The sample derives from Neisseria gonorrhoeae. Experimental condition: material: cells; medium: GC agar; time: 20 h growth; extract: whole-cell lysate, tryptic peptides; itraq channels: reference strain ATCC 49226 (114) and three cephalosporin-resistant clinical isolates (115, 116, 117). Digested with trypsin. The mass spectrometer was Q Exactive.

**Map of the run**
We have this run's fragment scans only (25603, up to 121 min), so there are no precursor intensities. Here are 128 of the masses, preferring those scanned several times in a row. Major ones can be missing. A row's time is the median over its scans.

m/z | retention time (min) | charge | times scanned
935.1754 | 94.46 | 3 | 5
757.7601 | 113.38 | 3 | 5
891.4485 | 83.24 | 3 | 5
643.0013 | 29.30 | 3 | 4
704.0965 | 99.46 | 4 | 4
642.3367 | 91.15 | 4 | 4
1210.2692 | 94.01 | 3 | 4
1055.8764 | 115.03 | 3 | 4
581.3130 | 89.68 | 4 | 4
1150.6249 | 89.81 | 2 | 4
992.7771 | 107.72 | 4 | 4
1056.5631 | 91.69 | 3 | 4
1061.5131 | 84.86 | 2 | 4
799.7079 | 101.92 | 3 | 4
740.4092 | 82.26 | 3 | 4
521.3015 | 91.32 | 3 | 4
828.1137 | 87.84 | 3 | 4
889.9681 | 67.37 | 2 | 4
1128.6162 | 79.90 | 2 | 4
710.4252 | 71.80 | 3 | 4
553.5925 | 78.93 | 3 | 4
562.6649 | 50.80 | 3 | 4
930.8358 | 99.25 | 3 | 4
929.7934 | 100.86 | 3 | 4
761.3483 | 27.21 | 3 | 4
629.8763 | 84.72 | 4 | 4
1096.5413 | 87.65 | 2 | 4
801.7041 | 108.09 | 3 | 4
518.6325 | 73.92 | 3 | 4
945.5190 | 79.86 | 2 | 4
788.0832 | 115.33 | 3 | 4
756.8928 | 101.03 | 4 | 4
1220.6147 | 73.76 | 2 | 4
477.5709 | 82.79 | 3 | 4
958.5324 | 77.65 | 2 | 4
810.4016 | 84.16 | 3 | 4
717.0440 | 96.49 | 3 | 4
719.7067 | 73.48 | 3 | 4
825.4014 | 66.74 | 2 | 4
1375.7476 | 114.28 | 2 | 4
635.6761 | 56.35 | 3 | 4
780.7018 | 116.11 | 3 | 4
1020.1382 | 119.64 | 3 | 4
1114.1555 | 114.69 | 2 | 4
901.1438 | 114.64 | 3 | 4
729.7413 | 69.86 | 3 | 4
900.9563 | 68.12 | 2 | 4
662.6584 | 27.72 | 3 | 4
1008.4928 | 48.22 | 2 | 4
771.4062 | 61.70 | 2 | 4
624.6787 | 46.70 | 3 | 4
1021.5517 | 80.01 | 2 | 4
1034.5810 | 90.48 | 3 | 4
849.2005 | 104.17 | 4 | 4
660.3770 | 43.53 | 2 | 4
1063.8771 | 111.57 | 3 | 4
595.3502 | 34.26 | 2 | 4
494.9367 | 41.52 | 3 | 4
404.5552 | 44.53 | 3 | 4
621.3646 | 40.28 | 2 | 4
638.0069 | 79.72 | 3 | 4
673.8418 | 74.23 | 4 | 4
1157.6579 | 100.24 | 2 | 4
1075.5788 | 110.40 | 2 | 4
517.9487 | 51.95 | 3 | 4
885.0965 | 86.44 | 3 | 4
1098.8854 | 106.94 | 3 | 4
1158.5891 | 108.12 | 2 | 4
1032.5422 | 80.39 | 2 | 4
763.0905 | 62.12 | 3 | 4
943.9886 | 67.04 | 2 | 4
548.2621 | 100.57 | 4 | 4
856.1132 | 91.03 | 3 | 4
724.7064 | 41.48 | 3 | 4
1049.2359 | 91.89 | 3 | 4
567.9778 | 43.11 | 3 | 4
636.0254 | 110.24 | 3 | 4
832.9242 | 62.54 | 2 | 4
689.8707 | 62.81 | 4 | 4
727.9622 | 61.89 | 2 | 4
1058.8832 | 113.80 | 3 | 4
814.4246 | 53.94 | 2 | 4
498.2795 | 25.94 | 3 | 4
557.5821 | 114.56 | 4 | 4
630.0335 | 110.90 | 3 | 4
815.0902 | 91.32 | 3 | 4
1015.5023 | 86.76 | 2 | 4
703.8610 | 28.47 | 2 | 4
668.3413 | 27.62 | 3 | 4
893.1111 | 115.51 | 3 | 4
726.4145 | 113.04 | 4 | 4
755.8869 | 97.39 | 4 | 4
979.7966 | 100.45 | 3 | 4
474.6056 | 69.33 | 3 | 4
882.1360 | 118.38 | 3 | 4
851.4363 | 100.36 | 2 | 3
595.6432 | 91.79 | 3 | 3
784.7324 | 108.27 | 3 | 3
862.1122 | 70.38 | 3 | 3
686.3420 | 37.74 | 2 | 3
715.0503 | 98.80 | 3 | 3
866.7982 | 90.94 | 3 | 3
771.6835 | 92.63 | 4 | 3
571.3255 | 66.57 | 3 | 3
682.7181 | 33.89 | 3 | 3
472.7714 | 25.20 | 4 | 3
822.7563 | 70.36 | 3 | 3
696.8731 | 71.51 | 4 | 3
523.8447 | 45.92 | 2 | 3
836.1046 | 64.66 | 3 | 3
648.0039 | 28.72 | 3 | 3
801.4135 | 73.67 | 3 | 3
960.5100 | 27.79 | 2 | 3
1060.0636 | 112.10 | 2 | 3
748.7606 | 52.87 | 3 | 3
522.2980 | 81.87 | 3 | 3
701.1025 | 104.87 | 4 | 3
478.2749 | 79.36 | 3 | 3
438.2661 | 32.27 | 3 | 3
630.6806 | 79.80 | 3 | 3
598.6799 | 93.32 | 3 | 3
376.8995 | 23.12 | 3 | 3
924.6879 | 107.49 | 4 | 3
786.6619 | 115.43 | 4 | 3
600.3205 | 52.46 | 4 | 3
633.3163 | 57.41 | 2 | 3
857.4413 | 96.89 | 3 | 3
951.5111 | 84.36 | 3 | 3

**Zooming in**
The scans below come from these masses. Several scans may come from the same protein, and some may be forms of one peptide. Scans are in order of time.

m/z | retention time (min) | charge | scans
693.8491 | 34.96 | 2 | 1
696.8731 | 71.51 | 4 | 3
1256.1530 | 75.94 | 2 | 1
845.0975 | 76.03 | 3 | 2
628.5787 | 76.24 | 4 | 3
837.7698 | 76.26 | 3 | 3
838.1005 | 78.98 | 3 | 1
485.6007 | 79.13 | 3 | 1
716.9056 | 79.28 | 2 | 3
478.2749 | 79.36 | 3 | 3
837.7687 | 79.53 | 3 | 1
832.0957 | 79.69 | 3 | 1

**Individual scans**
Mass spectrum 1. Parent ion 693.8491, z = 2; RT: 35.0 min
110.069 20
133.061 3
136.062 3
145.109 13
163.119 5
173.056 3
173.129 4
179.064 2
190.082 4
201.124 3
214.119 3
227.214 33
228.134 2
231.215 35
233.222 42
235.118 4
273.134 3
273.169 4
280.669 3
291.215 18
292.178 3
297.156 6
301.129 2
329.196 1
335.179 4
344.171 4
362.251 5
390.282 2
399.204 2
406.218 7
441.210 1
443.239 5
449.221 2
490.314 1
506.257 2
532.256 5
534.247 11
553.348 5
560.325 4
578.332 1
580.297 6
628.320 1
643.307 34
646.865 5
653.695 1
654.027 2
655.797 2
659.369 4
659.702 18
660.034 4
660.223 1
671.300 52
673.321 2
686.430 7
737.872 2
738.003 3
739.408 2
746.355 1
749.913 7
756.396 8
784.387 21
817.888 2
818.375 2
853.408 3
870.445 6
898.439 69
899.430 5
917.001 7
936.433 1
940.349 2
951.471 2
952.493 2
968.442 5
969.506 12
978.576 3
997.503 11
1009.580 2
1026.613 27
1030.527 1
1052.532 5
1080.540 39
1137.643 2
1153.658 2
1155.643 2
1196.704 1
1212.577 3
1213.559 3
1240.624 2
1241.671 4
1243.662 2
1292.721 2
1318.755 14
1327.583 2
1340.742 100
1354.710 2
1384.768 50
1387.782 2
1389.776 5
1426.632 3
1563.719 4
Peaks accounted for: 133.061: y1 +N, 190.082: y2 +G, 273.169: b1 +(+144.10)-Q, 534.247: b3 +TC(+57.02), 671.300: b4 +H, 784.387: b5 +I, 898.439: b6 +N, 997.503: b7 +V, 173.056: y2-17, 441.210: b6-17^2+, 1080.540: b8-18, 506.257: a3, 643.307: a4, 756.396: a5, 969.506: a7, 110.069: H immonium, 145.109: tag ion
Possible sequences: {"(+144.10)-QTC(+57.02)HINVTVGN": "high, 99%"}
From: Large ribosomal subunit protein uL22 (rplV, Q5F5T2)

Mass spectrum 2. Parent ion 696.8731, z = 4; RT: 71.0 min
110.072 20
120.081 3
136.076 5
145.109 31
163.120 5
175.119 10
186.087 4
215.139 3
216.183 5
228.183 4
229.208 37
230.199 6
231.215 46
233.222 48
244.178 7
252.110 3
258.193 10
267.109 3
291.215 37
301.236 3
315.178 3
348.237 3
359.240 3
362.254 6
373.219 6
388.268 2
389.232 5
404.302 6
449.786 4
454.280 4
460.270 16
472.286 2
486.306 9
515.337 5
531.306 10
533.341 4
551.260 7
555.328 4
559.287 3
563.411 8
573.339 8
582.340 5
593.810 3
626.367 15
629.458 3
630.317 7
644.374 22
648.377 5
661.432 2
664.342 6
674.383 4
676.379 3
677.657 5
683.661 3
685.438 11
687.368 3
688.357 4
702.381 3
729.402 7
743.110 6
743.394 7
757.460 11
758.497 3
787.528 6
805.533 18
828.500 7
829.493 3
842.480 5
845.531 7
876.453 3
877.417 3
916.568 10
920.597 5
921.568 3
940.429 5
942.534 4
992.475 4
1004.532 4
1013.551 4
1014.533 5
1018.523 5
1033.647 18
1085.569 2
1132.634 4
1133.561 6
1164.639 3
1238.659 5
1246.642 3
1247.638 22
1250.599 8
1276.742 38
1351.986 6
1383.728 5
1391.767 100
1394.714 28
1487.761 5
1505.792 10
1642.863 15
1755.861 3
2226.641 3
Peaks accounted for: 291.215: y1 +K(+144.10), 404.302: y2 +L, 533.341: y3 +E, 648.377: y4 +D, 1004.532: y8, 1755.861: y15, 629.458: b3 +(+144.10)-K(+144.10)VL, 758.497: b4 +E, 845.531: b5 +S, 916.568: b6 +A, 515.337: b7^2+ +I, 1247.638: b21^2+, 828.500: b5-17, 449.786: b6-18^2+, 110.072: H immonium, 145.109: tag ion
Possible sequences: {"(+144.10)-K(+144.10)VLESAIANAEHNN(+0.98)GADIDELK(+144.10)": "low, 50%", "(+144.10)-K(+144.10)VLESAIANAEHN(+0.98)NGADIDELK(+144.10)": "very low, 15%", "(+144.10)-K(+144.10)VLESAIAN(+0.98)AEHNNGADIDELK(+144.10)": "very low, 10%"}
From: Large ribosomal subunit protein uL22 (rplV, Q5F5T2), if the peptide is right

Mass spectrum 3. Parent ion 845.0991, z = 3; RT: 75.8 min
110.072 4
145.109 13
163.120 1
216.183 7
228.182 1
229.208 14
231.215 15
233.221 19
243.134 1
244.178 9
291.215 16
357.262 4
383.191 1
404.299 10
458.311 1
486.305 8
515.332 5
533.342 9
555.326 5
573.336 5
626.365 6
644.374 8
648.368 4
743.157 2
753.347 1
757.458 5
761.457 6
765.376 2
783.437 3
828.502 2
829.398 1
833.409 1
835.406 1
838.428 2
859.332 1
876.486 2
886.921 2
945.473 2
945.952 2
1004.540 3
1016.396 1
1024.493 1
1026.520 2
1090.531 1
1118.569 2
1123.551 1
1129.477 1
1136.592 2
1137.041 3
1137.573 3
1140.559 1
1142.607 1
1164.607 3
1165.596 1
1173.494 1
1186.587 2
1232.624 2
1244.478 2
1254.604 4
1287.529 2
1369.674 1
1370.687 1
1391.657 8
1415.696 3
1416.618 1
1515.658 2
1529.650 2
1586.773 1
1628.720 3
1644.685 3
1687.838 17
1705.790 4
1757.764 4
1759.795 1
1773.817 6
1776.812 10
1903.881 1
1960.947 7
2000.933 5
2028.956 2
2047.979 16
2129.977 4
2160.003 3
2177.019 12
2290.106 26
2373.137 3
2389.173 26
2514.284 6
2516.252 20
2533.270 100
Peaks accounted for: 291.215: y1 +K(+144.10), 404.299: y2 +L, 533.342: y3 +E, 648.368: y4 +D, 761.457: y5 +I, 876.486: y6 +D, 1004.540: y8 +GA, 1232.624: y10 +NN, 1369.674: y11 +H, 1705.790: y14 +NAE(+21.98), 1776.812: y15 +A, 1960.947: y17 +AI, 2047.979: y18 +S, 1024.493: y18^2+, 2177.019: y19 +E, 2290.106: y20 +L, 244.178: b1 +(+144.10)-V, 357.262: b2 +L, 486.305: b3 +E, 573.336: b4 +S, 644.374: b5 +A, 757.458: b6 +I, 828.502: b7 +A, 1164.607: b10 +NAE(+21.98), 1415.696: b12 +HN, 765.376: b13^2+ +N, 1586.773: b14 +G, 829.398: b15^2+ +A, 886.921: b16^2+ +D, 2000.933: b18 +ID, 2129.977: b19 +E, 515.332: y3-18, 1759.795: y15-17, 2160.003: y19-17, 1137.041: y20-17^2+, 555.326: b4-18, 626.365: b5-18, 216.183: a1, 458.311: a3, 2533.270: parent, 243.134: int LE, 110.072: H immonium, 145.109: tag ion, 1370.687: y11 isotope
Possible sequences: {"(+144.10)-VLESAIANAEHNNGADIDELK(+144.10) plus a sodium ion in place of a proton (+21.982 Da), site not determined": "fairly high, 90%"}
From: Large ribosomal subunit protein uL22 (rplV, Q5F5T2)

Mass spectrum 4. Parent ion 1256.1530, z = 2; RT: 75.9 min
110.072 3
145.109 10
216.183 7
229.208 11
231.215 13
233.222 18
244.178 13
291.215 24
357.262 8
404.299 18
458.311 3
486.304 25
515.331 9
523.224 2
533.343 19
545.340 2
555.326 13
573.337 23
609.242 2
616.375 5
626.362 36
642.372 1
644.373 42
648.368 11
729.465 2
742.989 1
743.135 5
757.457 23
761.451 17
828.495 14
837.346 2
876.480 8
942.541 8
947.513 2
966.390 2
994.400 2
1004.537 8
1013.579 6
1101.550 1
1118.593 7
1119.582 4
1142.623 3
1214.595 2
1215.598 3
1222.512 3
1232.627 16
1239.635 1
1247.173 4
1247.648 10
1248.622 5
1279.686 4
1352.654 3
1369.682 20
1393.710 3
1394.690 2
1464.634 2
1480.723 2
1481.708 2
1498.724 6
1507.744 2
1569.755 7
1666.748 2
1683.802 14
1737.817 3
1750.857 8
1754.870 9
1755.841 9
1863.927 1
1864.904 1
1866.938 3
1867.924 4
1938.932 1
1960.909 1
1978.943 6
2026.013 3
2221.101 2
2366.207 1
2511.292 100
Relative to scan 3, this peptide measures about 21.98 Da lighter. Recurring here: that scan's y2, y3, y4, y5, y6, y8, y10 and y11. Moved by the same mass: scan 3's b10 to 1142.623, b12 to 1393.710, b18 to 1978.943, y14 to 1683.802, y18 to 2026.013.
Peaks accounted for: 291.215: y1 +K(+144.10), 404.299: y2 +L, 533.343: y3 +E, 648.368: y4 +D, 761.451: y5 +I, 876.480: y6 +D, 947.513: y7 +A, 1004.537: y8 +G, 1118.593: y9 +N, 1232.627: y10 +N, 1369.682: y11 +H, 1498.724: y12 +E, 1569.755: y13 +A, 1683.802: y14 +N, 1754.870: y15 +A, 1867.924: y16 +I, 2026.013: y18 +SA, 244.178: b1 +(+144.10)-V, 357.262: b2 +L, 486.304: b3 +E, 573.337: b4 +S, 644.373: b5 +A, 757.457: b6 +I, 828.495: b7 +A, 942.541: b8 +N, 1013.579: b9 +A, 1142.623: b10 +E, 1279.686: b11 +H, 1393.710: b12 +N, 1507.744: b13 +N, 1750.857: b16 +GAD, 1863.927: b17 +I, 1978.943: b18 +D, 2221.101: b20 +EL, 515.331: y3-18, 1101.550: y9-17, 1214.595: y10-18, 1215.598: y10-17, 1352.654: y11-17, 1480.723: y12-18, 1481.708: y12-17, 1737.817: y15-17, 555.326: b4-18, 626.362: b5-18, 216.183: a1, 458.311: a3, 545.340: a4, 616.375: a5, 729.465: a6, 1247.648: parent-17^2+, 2511.292: parent, 110.072: H immonium, 145.109: tag ion
Possible sequences: {"(+144.10)-VLESAIANAEHNNGADIDELK(+144.10)": "high, 99%"}
From: Large ribosomal subunit protein uL22 (rplV, Q5F5T2)

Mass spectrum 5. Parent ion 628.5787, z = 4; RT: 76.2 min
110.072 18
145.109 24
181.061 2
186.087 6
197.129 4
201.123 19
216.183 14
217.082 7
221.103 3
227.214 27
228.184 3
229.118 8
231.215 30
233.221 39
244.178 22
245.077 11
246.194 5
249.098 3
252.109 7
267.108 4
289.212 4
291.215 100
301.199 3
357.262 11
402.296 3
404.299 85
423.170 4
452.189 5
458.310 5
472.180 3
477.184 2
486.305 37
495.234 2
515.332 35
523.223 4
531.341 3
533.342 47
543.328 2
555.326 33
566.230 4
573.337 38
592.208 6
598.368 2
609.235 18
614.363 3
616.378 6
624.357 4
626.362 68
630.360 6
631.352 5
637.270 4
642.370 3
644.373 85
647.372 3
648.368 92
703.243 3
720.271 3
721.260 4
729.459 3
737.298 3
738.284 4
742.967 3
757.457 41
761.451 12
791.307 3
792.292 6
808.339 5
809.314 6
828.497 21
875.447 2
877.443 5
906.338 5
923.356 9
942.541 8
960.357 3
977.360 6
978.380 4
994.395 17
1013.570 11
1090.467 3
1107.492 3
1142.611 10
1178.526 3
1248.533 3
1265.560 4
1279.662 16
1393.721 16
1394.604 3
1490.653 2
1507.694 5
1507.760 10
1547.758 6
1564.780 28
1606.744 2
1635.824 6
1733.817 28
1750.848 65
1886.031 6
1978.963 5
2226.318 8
Same neutral mass as scan 4, at another charge and at about the same time. Shared peaks include that scan's b13, b16, b18, y1, y2, y3, y4 and y5.
Peaks accounted for: 291.215: y1 +K(+144.10), 404.299: y2 +L, 533.342: y3 +E, 648.368: y4 +D, 761.451: y5 +I, 244.178: b1 +(+144.10)-V, 357.262: b2 +L, 486.305: b3 +E, 573.337: b4 +S, 644.373: b5 +A, 757.457: b6 +I, 828.497: b7 +A, 942.541: b8 +N, 1013.570: b9 +A, 1142.611: b10 +E, 1393.721: b12 +HN, 1507.760: b13 +N, 1564.780: b14 +G, 1635.824: b15 +A, 1750.848: b16 +D, 1978.963: b18 +ID, 515.332: y3-18, 630.360: y4-18, 555.326: b4-18, 626.362: b5-18, 1547.758: b14-17, 1733.817: b16-17, 216.183: a1, 458.310: a3, 616.378: a5, 729.459: a6, 186.087: int AN, 201.123: int DI-28, 217.082: int ES, 229.118: int DI, 245.077: int DE, 249.098: int EH-18, 252.109: int HN, 267.108: int EH, 452.189: int NAEH, 110.072: H immonium, 145.109: tag ion
Possible sequences: {"(+144.10)-VLESAIANAEHNNGADIDELK(+144.10)": "high, 99%"}
From: Large ribosomal subunit protein uL22 (rplV, Q5F5T2)

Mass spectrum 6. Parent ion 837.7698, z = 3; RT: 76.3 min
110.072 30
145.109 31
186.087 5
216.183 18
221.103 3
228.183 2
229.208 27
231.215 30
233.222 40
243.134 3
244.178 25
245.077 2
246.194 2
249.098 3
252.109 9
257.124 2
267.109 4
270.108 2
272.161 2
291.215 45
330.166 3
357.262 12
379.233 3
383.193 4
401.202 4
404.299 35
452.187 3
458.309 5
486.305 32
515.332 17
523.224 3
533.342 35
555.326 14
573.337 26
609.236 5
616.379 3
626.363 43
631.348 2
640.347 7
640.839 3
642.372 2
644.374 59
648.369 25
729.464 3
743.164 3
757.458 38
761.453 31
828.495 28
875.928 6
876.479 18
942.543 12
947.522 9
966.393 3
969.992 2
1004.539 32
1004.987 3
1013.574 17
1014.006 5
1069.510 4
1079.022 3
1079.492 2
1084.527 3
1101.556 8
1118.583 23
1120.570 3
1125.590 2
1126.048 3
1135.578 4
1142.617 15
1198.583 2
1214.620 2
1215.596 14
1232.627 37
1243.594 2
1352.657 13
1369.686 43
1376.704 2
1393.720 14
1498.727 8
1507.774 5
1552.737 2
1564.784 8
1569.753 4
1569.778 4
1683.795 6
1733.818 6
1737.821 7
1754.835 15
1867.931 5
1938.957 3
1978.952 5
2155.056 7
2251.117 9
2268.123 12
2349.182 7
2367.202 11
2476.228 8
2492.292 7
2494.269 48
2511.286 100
The same neutral mass as scan 5, in a different charge state and at about the same time. Recurring here: that scan's b13, b14, b18, y1, y2, y3, y4 and y5.
Peaks accounted for: 291.215: y1 +K(+144.10), 404.299: y2 +L, 533.342: y3 +E, 648.369: y4 +D, 761.453: y5 +I, 876.479: y6 +D, 947.522: y7 +A, 1004.539: y8 +G, 1118.583: y9 +N, 1232.627: y10 +N, 1369.686: y11 +H, 1498.727: y12 +E, 1569.753: y13 +A, 1683.795: y14 +N, 1754.835: y15 +A, 1867.931: y16 +I, 1938.957: y17 +A, 969.992: y17^2+, 2155.056: y19 +ES, 2268.123: y20 +L, 244.178: b1 +(+144.10)-V, 357.262: b2 +L, 486.305: b3 +E, 573.337: b4 +S, 644.374: b5 +A, 757.458: b6 +I, 828.495: b7 +A, 942.543: b8 +N, 1013.574: b9 +A, 1142.617: b10 +E, 640.347: b11^2+ +H, 1393.720: b12 +N, 1507.774: b13 +N, 1564.784: b14 +G, 875.928: b16^2+ +AD, 1978.952: b18 +ID, 515.332: y3-18, 631.348: y4-17, 1101.556: y9-17, 1214.620: y10-18, 1215.596: y10-17, 1352.657: y11-17, 1552.737: y13-17, 1737.821: y15-17, 1004.987: y18-17^2+, 1069.510: y19-17^2+, 2251.117: y20-17, 1126.048: y20-17^2+, 555.326: b4-18, 626.363: b5-18, 1125.590: b10-17, 1376.704: b12-17, 1733.818: b16-17, 216.183: a1, 458.309: a3, 616.379: a5, 729.464: a6, 2511.286: parent, 186.087: int AN, 243.134: int LE, 245.077: int DE, 249.098: int EH-18, 252.109: int HN, 257.124: int ANA, 267.109: int EH, 272.161: int SAI, 330.166: int LES, 401.202: int LESA, 452.187: int NAEH, 110.072: H immonium, 145.109: tag ion
Possible sequences: {"(+144.10)-VLESAIANAEHNNGADIDELK(+144.10)": "high, 99%"}
From: Large ribosomal subunit protein uL22 (rplV, Q5F5T2)

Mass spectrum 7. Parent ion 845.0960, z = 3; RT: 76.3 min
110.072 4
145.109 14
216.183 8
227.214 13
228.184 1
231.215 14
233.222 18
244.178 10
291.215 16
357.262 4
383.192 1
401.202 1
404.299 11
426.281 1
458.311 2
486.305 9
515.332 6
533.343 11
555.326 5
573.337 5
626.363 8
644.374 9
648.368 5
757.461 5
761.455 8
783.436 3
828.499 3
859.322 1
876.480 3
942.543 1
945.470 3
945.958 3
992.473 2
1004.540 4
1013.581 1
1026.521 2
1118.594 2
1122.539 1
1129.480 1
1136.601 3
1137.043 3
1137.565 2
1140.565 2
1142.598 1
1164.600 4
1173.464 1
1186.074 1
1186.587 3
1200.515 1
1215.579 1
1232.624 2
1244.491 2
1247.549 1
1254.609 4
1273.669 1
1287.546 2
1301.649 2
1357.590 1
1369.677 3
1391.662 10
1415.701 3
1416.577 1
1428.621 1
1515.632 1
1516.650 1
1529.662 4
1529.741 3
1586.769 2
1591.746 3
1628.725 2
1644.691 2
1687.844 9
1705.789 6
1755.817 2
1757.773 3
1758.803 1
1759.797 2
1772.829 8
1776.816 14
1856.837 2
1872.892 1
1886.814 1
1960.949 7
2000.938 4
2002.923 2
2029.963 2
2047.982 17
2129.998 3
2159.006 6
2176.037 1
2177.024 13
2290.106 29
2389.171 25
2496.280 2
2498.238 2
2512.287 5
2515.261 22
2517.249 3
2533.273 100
The same precursor as scan 3. Recurring here: that scan's y10, y11, y14, y15, y17, y18, y19 and y20.
Peaks accounted for: 291.215: y1 +K(+144.10), 404.299: y2 +L, 533.343: y3 +E, 648.368: y4 +D, 761.455: y5 +I, 876.480: y6 +D, 1004.540: y8 +GA, 1232.624: y10 +NN, 1369.677: y11 +H, 1591.746: y13 +AE(+21.98), 1705.789: y14 +N, 1776.816: y15 +A, 1960.949: y17 +AI, 2047.982: y18 +S, 2177.024: y19 +E, 2290.106: y20 +L, 244.178: b1 +(+144.10)-V, 357.262: b2 +L, 486.305: b3 +E, 573.337: b4 +S, 644.374: b5 +A, 757.461: b6 +I, 828.499: b7 +A, 942.543: b8 +N, 1013.581: b9 +A, 1164.600: b10 +E(+21.98), 1301.649: b11 +H, 1415.701: b12 +N, 1529.741: b13 +N, 1586.769: b14 +G, 1772.829: b16 +AD, 2000.938: b18 +ID, 2129.998: b19 +E, 515.332: y3-18, 1758.803: y15-18, 1759.797: y15-17, 1872.892: y16-17, 2029.963: y18-18, 2159.006: y19-18, 1137.043: y20-17^2+, 555.326: b4-18, 626.363: b5-18, 1755.817: b16-17, 216.183: a1, 458.311: a3, 1136.601: a10, 1273.669: a11, 2533.273: parent, 401.202: int LESA, 110.072: H immonium, 145.109: tag ion
Possible sequences: {"(+144.10)-VLESAIANAEHNNGADIDELK(+144.10) with a sodium ion in place of a proton (+21.982 Da); the site is not settled": "fairly high, 90%"}
From: Large ribosomal subunit protein uL22 (rplV, Q5F5T2)

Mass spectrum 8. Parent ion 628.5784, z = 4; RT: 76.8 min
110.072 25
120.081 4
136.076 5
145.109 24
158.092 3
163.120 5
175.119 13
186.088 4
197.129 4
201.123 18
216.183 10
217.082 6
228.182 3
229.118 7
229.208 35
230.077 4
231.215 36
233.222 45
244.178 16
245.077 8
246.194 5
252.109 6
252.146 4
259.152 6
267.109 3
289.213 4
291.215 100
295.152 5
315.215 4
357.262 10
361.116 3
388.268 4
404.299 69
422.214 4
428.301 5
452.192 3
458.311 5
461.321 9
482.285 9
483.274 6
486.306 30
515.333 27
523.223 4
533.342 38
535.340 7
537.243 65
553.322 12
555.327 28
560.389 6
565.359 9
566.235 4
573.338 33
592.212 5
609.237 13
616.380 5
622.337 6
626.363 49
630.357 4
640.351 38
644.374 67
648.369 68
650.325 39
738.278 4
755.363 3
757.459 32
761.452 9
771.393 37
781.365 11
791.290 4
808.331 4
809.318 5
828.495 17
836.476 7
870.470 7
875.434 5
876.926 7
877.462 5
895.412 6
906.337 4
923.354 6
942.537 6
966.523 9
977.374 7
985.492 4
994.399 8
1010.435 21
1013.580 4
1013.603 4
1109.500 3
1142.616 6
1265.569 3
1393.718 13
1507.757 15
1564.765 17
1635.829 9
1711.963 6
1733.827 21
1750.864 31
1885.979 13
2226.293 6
Same precursor as scan 5. The peaks in common include scan 5's b13, b15, b16, y1, y2, y3, y4 and y5.
Peaks accounted for: 291.215: y1 +K(+144.10), 404.299: y2 +L, 533.342: y3 +E, 648.369: y4 +D, 761.452: y5 +I, 244.178: b1 +(+144.10)-V, 357.262: b2 +L, 486.306: b3 +E, 573.338: b4 +S, 644.374: b5 +A, 757.459: b6 +I, 828.495: b7 +A, 942.537: b8 +N, 1013.580: b9 +A, 1142.616: b10 +E, 1393.718: b12 +HN, 1507.757: b13 +N, 1635.829: b15 +GA, 1750.864: b16 +D, 515.333: y3-18, 630.357: y4-18, 555.327: b4-18, 626.363: b5-18, 1733.827: b16-17, 216.183: a1, 458.311: a3, 616.380: a5, 158.092: int AN-28, 186.088: int AN, 201.123: int DI-28, 217.082: int ES, 229.118: int DI, 245.077: int DE, 252.109: int HN, 267.109: int EH, 452.192: int NAEH, 110.072: H immonium, 145.109: tag ion
Possible sequences: {"(+144.10)-VLESAIANAEHNNGADIDELK(+144.10)": "high, 99%"}
From: Large ribosomal subunit protein uL22 (rplV, Q5F5T2)
Probably mixed in: (+144.10)-NYDIMNDVMSAGLHR (3+), giving 175.119: y1, 422.214: b2, 482.285: y4, 537.243: b3, 553.322: y5, 640.351: y6, 650.325: b4, 771.393: y7, 781.365: b5, 895.412: b6, 985.492: y9, 1010.435: b7, 1109.500: b8

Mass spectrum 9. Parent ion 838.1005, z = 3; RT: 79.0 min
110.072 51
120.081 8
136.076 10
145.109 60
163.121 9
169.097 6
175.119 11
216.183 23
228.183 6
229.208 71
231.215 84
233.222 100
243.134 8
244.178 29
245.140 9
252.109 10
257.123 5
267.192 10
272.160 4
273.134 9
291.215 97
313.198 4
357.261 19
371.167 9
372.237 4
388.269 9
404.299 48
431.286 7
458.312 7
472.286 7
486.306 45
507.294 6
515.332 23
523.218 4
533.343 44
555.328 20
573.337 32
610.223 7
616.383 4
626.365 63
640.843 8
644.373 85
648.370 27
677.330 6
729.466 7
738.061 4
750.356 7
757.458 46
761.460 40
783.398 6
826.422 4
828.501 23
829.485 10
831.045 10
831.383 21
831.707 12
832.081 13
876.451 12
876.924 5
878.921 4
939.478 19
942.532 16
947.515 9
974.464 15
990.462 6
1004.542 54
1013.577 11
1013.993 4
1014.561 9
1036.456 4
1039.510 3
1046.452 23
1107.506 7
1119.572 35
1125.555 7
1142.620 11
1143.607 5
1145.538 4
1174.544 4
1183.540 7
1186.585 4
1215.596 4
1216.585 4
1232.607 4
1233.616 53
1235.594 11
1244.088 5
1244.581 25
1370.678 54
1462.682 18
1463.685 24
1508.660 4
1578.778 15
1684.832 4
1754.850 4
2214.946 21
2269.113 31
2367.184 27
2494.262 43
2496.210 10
Against scan 4, the neutral mass is about 0.99 Da heavier. Shared peaks include that scan's b10, y1, y2, y3, y4, y5, y7 and y8. Shifted by that mass: scan 4's y9 to 1119.572, y10 to 1233.616, y11 to 1370.678.
Peaks accounted for: 291.215: y1 +K(+144.10), 404.299: y2 +L, 533.343: y3 +E, 648.370: y4 +D, 761.460: y5 +I, 947.515: y7 +AD, 1004.542: y8 +G, 1119.572: y9 +N(+0.98), 1233.616: y10 +N, 1370.678: y11 +H, 750.356: y12^2+ +E, 1013.993: y18^2+, 2269.113: y20 +LE, 244.178: b1 +(+144.10)-V, 357.261: b2 +L, 486.306: b3 +E, 573.337: b4 +S, 644.373: b5 +A, 757.458: b6 +I, 828.501: b7 +A, 942.532: b8 +N, 1013.577: b9 +A, 1142.620: b10 +E, 783.398: b14^2+, 990.462: b18^2+, 515.332: y3-18, 1215.596: y10-18, 1216.585: y10-17, 677.330: y11-17^2+, 555.328: b4-18, 626.365: b5-18, 216.183: a1, 458.312: a3, 616.383: a5, 729.466: a6, 243.134: int LE, 252.109: int HN, 257.123: int ANA, 272.160: int SAI, 110.072: H immonium, 145.109: tag ion
Possible sequences: {"(+144.10)-VLESAIANAEHNN(+0.98)GADIDELK(+144.10)": "high, 99%"}
From: Large ribosomal subunit protein uL22 (rplV, Q5F5T2)

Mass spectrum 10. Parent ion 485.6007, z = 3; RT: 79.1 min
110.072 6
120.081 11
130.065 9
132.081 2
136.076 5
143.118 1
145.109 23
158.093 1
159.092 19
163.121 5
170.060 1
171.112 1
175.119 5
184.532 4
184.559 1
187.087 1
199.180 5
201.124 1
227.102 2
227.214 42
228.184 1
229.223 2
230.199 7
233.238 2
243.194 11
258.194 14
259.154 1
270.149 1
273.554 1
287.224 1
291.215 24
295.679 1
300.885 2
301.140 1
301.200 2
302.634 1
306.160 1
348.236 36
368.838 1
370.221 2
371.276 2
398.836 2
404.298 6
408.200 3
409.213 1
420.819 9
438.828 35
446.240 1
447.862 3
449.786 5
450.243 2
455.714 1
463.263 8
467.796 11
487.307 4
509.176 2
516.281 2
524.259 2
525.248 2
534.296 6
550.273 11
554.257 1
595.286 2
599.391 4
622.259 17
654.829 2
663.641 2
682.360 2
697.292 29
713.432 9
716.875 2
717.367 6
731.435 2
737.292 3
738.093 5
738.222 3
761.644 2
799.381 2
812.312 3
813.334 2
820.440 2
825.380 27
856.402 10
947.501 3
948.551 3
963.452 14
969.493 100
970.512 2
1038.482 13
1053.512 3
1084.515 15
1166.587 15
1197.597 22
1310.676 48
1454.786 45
Peaks accounted for: -
Possible sequences: no peptide assigned

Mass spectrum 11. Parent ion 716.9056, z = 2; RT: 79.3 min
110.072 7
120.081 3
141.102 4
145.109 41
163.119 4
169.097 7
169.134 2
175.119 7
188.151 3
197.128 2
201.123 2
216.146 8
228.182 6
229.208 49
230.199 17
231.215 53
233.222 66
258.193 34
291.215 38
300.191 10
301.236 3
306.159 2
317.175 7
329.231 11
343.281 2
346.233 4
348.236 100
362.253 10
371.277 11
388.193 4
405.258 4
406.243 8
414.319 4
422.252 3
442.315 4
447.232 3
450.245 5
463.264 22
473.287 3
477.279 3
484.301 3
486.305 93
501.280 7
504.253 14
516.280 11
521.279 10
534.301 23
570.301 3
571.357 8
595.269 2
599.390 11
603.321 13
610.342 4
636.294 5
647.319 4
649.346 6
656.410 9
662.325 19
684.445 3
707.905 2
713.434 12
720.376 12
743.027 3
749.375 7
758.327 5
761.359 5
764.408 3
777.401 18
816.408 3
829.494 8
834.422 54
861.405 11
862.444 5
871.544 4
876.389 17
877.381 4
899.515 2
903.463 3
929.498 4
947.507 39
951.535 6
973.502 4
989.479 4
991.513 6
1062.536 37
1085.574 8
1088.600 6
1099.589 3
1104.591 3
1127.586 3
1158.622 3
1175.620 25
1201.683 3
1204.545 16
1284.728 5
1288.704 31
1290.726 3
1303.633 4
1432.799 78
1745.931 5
Peaks accounted for: 291.215: y1 +K(+144.10), 348.236: y2 +G, 463.264: y3 +D, 534.301: y4 +A, 720.376: y5 +W, 777.401: y6 +G, 834.422: y7 +G, 947.507: y8 +L, 1062.536: y9 +D, 1175.620: y10 +I, 258.193: b1 +(+144.10)-L, 371.277: b2 +I, 486.305: b3 +D, 599.390: b4 +L, 656.410: b5 +G, 713.434: b6 +G, 899.515: b7 +W, 1085.574: b9 +AD, 816.408: y7-18, 929.498: y8-18, 230.199: a1, 343.281: a2, 707.905: parent-18^2+, 1432.799: parent, 145.109: tag ion
Possible sequences: {"(+144.10)-LIDLGGWADGK(+144.10)": "high, 99%"}
From: DNA gyrase inhibitor YacG (yacG, Q50961)

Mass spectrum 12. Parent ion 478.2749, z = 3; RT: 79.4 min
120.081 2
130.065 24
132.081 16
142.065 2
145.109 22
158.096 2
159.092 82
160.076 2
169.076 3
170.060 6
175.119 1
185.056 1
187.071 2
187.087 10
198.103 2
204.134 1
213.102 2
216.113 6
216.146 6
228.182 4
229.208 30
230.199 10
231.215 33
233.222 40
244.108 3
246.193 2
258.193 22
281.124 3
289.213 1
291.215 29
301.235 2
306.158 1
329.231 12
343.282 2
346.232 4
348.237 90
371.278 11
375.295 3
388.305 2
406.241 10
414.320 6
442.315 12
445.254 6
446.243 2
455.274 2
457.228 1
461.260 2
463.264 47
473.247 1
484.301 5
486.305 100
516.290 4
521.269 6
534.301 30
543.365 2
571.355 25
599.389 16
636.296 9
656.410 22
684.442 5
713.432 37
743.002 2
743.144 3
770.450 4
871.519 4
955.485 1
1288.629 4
The same neutral mass as scan 11, at another charge and at about the same time. Recurring here: scan 11's b3, b4, b5, b6, y1, y2, y3 and y4.
Peaks accounted for: 291.215: y1 +K(+144.10), 348.237: y2 +G, 463.264: y3 +D, 534.301: y4 +A, 258.193: b1 +(+144.10)-L, 371.278: b2 +I, 486.305: b3 +D, 599.389: b4 +L, 656.410: b5 +G, 713.432: b6 +G, 445.254: y3-18, 516.290: y4-18, 230.199: a1, 343.282: a2, 187.071: int AD, 216.113: int GW-28, 244.108: int GW, 159.092: W immonium, 145.109: tag ion
Possible sequences: {"(+144.10)-LIDLGGWADGK(+144.10)": "high, 99%"}
From: DNA gyrase inhibitor YacG (yacG, Q50961)

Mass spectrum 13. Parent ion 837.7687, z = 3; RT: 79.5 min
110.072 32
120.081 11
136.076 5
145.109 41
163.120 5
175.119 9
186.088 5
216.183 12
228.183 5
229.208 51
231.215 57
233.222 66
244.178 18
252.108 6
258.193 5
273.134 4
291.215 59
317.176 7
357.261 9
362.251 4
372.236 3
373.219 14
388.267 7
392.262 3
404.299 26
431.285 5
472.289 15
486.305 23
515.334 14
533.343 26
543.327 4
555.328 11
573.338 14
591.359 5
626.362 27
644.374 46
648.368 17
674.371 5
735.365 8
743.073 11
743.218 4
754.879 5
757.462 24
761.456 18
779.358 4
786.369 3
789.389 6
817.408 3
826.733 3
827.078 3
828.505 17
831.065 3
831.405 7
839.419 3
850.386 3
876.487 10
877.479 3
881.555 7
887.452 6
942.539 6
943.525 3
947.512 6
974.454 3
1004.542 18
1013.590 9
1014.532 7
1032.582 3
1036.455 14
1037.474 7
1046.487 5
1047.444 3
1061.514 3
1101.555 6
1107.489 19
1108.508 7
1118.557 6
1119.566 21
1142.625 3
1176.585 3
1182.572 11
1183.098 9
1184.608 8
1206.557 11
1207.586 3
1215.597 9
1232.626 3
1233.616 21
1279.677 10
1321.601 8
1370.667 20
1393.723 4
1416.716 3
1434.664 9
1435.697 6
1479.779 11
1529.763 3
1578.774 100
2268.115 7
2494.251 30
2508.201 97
The same neutral mass as scan 8, at another charge, but 3 min later. Recurring here: that scan's b8, b10, b12, y1, y2, y3, y4 and y5.
Peaks accounted for: 291.215: y1 +K(+144.10), 404.299: y2 +L, 533.343: y3 +E, 648.368: y4 +D, 761.456: y5 +I, 876.487: y6 +D, 947.512: y7 +A, 1004.542: y8 +G, 1232.626: y10 +NN, 2268.115: y20, 244.178: b1 +(+144.10)-V, 357.261: b2 +L, 486.305: b3 +E, 573.338: b4 +S, 644.374: b5 +A, 757.462: b6 +I, 828.505: b7 +A, 942.539: b8 +N, 1142.625: b10 +AE, 1279.677: b11 +H, 1393.723: b12 +N, 515.334: y3-18, 1101.555: y9-17, 1215.597: y10-17, 555.328: b4-18, 626.362: b5-18, 216.183: a1, 110.072: H immonium, 145.109: tag ion
Possible sequences: {"(+144.10)-VLESAIANAEHNNGADIDELK(+144.10)": "high, 99%"}
From: Large ribosomal subunit protein uL22 (rplV, Q5F5T2)

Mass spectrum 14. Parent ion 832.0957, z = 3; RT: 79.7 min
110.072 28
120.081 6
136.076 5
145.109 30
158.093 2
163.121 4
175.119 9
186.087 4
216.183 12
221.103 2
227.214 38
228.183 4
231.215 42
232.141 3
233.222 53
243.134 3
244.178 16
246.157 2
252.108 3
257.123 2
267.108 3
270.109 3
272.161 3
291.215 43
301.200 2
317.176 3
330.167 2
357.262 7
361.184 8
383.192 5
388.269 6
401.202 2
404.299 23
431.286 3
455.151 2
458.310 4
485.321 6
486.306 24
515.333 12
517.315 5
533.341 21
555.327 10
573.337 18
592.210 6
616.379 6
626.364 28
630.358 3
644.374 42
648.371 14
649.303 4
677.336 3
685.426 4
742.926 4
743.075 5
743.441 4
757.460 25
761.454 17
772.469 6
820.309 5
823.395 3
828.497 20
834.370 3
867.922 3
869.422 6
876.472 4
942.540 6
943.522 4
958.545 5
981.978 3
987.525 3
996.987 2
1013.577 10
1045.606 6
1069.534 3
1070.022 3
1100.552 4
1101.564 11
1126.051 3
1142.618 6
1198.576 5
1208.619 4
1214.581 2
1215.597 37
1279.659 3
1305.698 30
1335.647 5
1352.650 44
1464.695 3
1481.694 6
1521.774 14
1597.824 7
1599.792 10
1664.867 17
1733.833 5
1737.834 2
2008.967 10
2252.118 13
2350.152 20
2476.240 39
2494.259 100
Against scan 13, this peptide measures about 17.02 Da lighter. Shared peaks include scan 13's b8, b10, y1, y2, y3, y4, y5 and y6. Moved by the same mass: scan 13's y10 to 1215.597.
Peaks accounted for: 291.215: y1 +K(+144.10), 404.299: y2 +L, 533.341: y3 +E, 648.371: y4 +D, 761.454: y5 +I, 876.472: y6 +D, 1101.564: y9 +N(-17.03)GA, 1215.597: y10 +N, 1352.650: y11 +H, 1481.694: y12 +E, 1737.834: y15 +ANA, 869.422: y15^2+, 2008.967: y18 +SAI, 1126.051: y20^2+ +LE, 244.178: b1 +(+144.10)-V, 357.262: b2 +L, 486.306: b3 +E, 573.337: b4 +S, 644.374: b5 +A, 757.460: b6 +I, 828.497: b7 +A, 942.540: b8 +N, 1013.577: b9 +A, 1142.618: b10 +E, 1733.833: b16, 515.333: y3-18, 630.358: y4-18, 743.441: y5-18, 1198.576: y10-17, 1335.647: y11-17, 555.327: b4-18, 626.364: b5-18, 216.183: a1, 458.310: a3, 616.379: a5, 2494.259: parent, 158.093: int AN-28, 186.087: int AN, 243.134: int LE, 252.108: int HN, 257.123: int ANA, 267.108: int EH, 272.161: int SAI, 330.167: int LES, 401.202: int LESA, 110.072: H immonium, 145.109: tag ion
Possible sequences: {"(+144.10)-VLESAIANAEHNN(-17.03)GADIDELK(+144.10)": "low, 50%", "(+144.10)-VLESAIANAEHN(-17.03)NGADIDELK(+144.10)": "very low, 10%"}
From: Large ribosomal subunit protein uL22 (rplV, Q5F5T2), if the peptide is right

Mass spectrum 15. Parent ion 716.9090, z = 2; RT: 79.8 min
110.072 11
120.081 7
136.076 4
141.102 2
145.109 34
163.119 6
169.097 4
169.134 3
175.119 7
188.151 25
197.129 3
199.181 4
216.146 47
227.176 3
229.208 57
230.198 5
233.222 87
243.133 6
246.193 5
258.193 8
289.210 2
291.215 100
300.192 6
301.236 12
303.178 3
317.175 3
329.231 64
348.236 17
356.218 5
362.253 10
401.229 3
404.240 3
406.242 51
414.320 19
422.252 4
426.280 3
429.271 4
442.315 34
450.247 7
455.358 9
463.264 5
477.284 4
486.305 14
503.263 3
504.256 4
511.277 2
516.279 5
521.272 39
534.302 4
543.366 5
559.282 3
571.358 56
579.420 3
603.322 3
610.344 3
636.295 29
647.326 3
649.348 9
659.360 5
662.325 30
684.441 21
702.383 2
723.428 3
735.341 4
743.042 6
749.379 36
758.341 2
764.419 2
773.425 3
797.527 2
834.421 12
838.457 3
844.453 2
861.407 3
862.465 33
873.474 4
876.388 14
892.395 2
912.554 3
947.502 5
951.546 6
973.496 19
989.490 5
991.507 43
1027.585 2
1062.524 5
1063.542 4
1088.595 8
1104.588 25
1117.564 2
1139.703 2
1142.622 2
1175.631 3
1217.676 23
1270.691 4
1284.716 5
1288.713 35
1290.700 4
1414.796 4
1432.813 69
Same neutral mass as scan 12, at another charge and at about the same time. Recurring here: scan 12's b1, b3, y1, y2, y3 and y4.
Peaks accounted for: 291.215: y1 +K(+144.10), 348.236: y2 +G, 463.264: y3 +D, 534.302: y4 +A, 834.421: y7 +GGW, 947.502: y8 +L, 1062.524: y9 +D, 1175.631: y10 +I, 258.193: b1 +(+144.10)-L, 486.305: b3 +ID, 230.198: a1, 1432.813: parent, 145.109: tag ion
Possible sequences: {"(+144.10)-LIDLGGWADGK(+144.10)": "fairly high, 90%"}
From: DNA gyrase inhibitor YacG (yacG, Q50961)

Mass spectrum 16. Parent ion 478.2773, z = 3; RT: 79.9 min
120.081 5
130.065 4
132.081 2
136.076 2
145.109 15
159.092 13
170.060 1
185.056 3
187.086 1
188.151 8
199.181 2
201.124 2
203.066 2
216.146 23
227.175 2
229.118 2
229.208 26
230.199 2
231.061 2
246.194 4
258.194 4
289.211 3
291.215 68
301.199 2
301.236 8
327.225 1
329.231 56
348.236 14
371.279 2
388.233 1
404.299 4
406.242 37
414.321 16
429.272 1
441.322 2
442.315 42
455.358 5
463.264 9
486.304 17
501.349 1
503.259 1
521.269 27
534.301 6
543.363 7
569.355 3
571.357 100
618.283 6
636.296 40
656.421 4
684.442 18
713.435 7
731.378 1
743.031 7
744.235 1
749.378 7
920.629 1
The same neutral mass as scan 15, at another charge and at about the same time. Recurring here: scan 15's b1, b3, y1, y2, y3 and y4.
Peaks accounted for: 291.215: y1 +K(+144.10), 348.236: y2 +G, 463.264: y3 +D, 534.301: y4 +A, 258.194: b1 +(+144.10)-L, 371.279: b2 +I, 486.304: b3 +D, 713.435: b6 +LGG, 230.199: a1, 159.092: W immonium, 145.109: tag ion
Possible sequences: {"(+144.10)-LIDLGGWADGK(+144.10)": "fairly high, 90%"}
From: DNA gyrase inhibitor YacG (yacG, Q50961)

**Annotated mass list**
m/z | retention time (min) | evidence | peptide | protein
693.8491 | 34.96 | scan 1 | (+144.10)-QTC(+57.02)HINVTVGN | rplV
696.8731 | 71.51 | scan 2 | (+144.10)-K(+144.10)VLESAIANAEHNN(+0.98)GADIDELK(+144.10) (uncertain) | rplV, if the peptide is right
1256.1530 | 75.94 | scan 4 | (+144.10)-VLESAIANAEHNNGADIDELK(+144.10) | rplV
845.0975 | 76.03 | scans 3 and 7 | (+144.10)-VLESAIANAEHNNGADIDELK(+144.10) + a sodium ion in place of a proton (+21.982 Da) (site open) | rplV
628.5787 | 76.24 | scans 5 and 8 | (+144.10)-VLESAIANAEHNNGADIDELK(+144.10) | rplV
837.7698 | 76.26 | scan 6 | (+144.10)-VLESAIANAEHNNGADIDELK(+144.10) | rplV
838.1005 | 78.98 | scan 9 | (+144.10)-VLESAIANAEHNN(+0.98)GADIDELK(+144.10) | rplV
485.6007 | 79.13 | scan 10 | unknown | -
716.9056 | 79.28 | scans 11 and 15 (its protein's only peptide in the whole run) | (+144.10)-LIDLGGWADGK(+144.10) | yacG (rests on one peptide)
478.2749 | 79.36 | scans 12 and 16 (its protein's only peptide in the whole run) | (+144.10)-LIDLGGWADGK(+144.10) | yacG (rests on one peptide)
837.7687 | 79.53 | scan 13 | (+144.10)-VLESAIANAEHNNGADIDELK(+144.10) | rplV
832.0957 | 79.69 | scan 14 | (+144.10)-VLESAIANAEHNN(-17.03)GADIDELK(+144.10) (uncertain) | rplV, if the peptide is right

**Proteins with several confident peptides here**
- Scans 1, 3, 4, 5, 6, 7, 8, 9 and 13: 2 peptides of Large ribosomal subunit protein uL22 (rplV, Q5F5T2). These scans cover residues 50-70 and 99-109 of its 109 residues. Scans 2 and 14 may belong here too.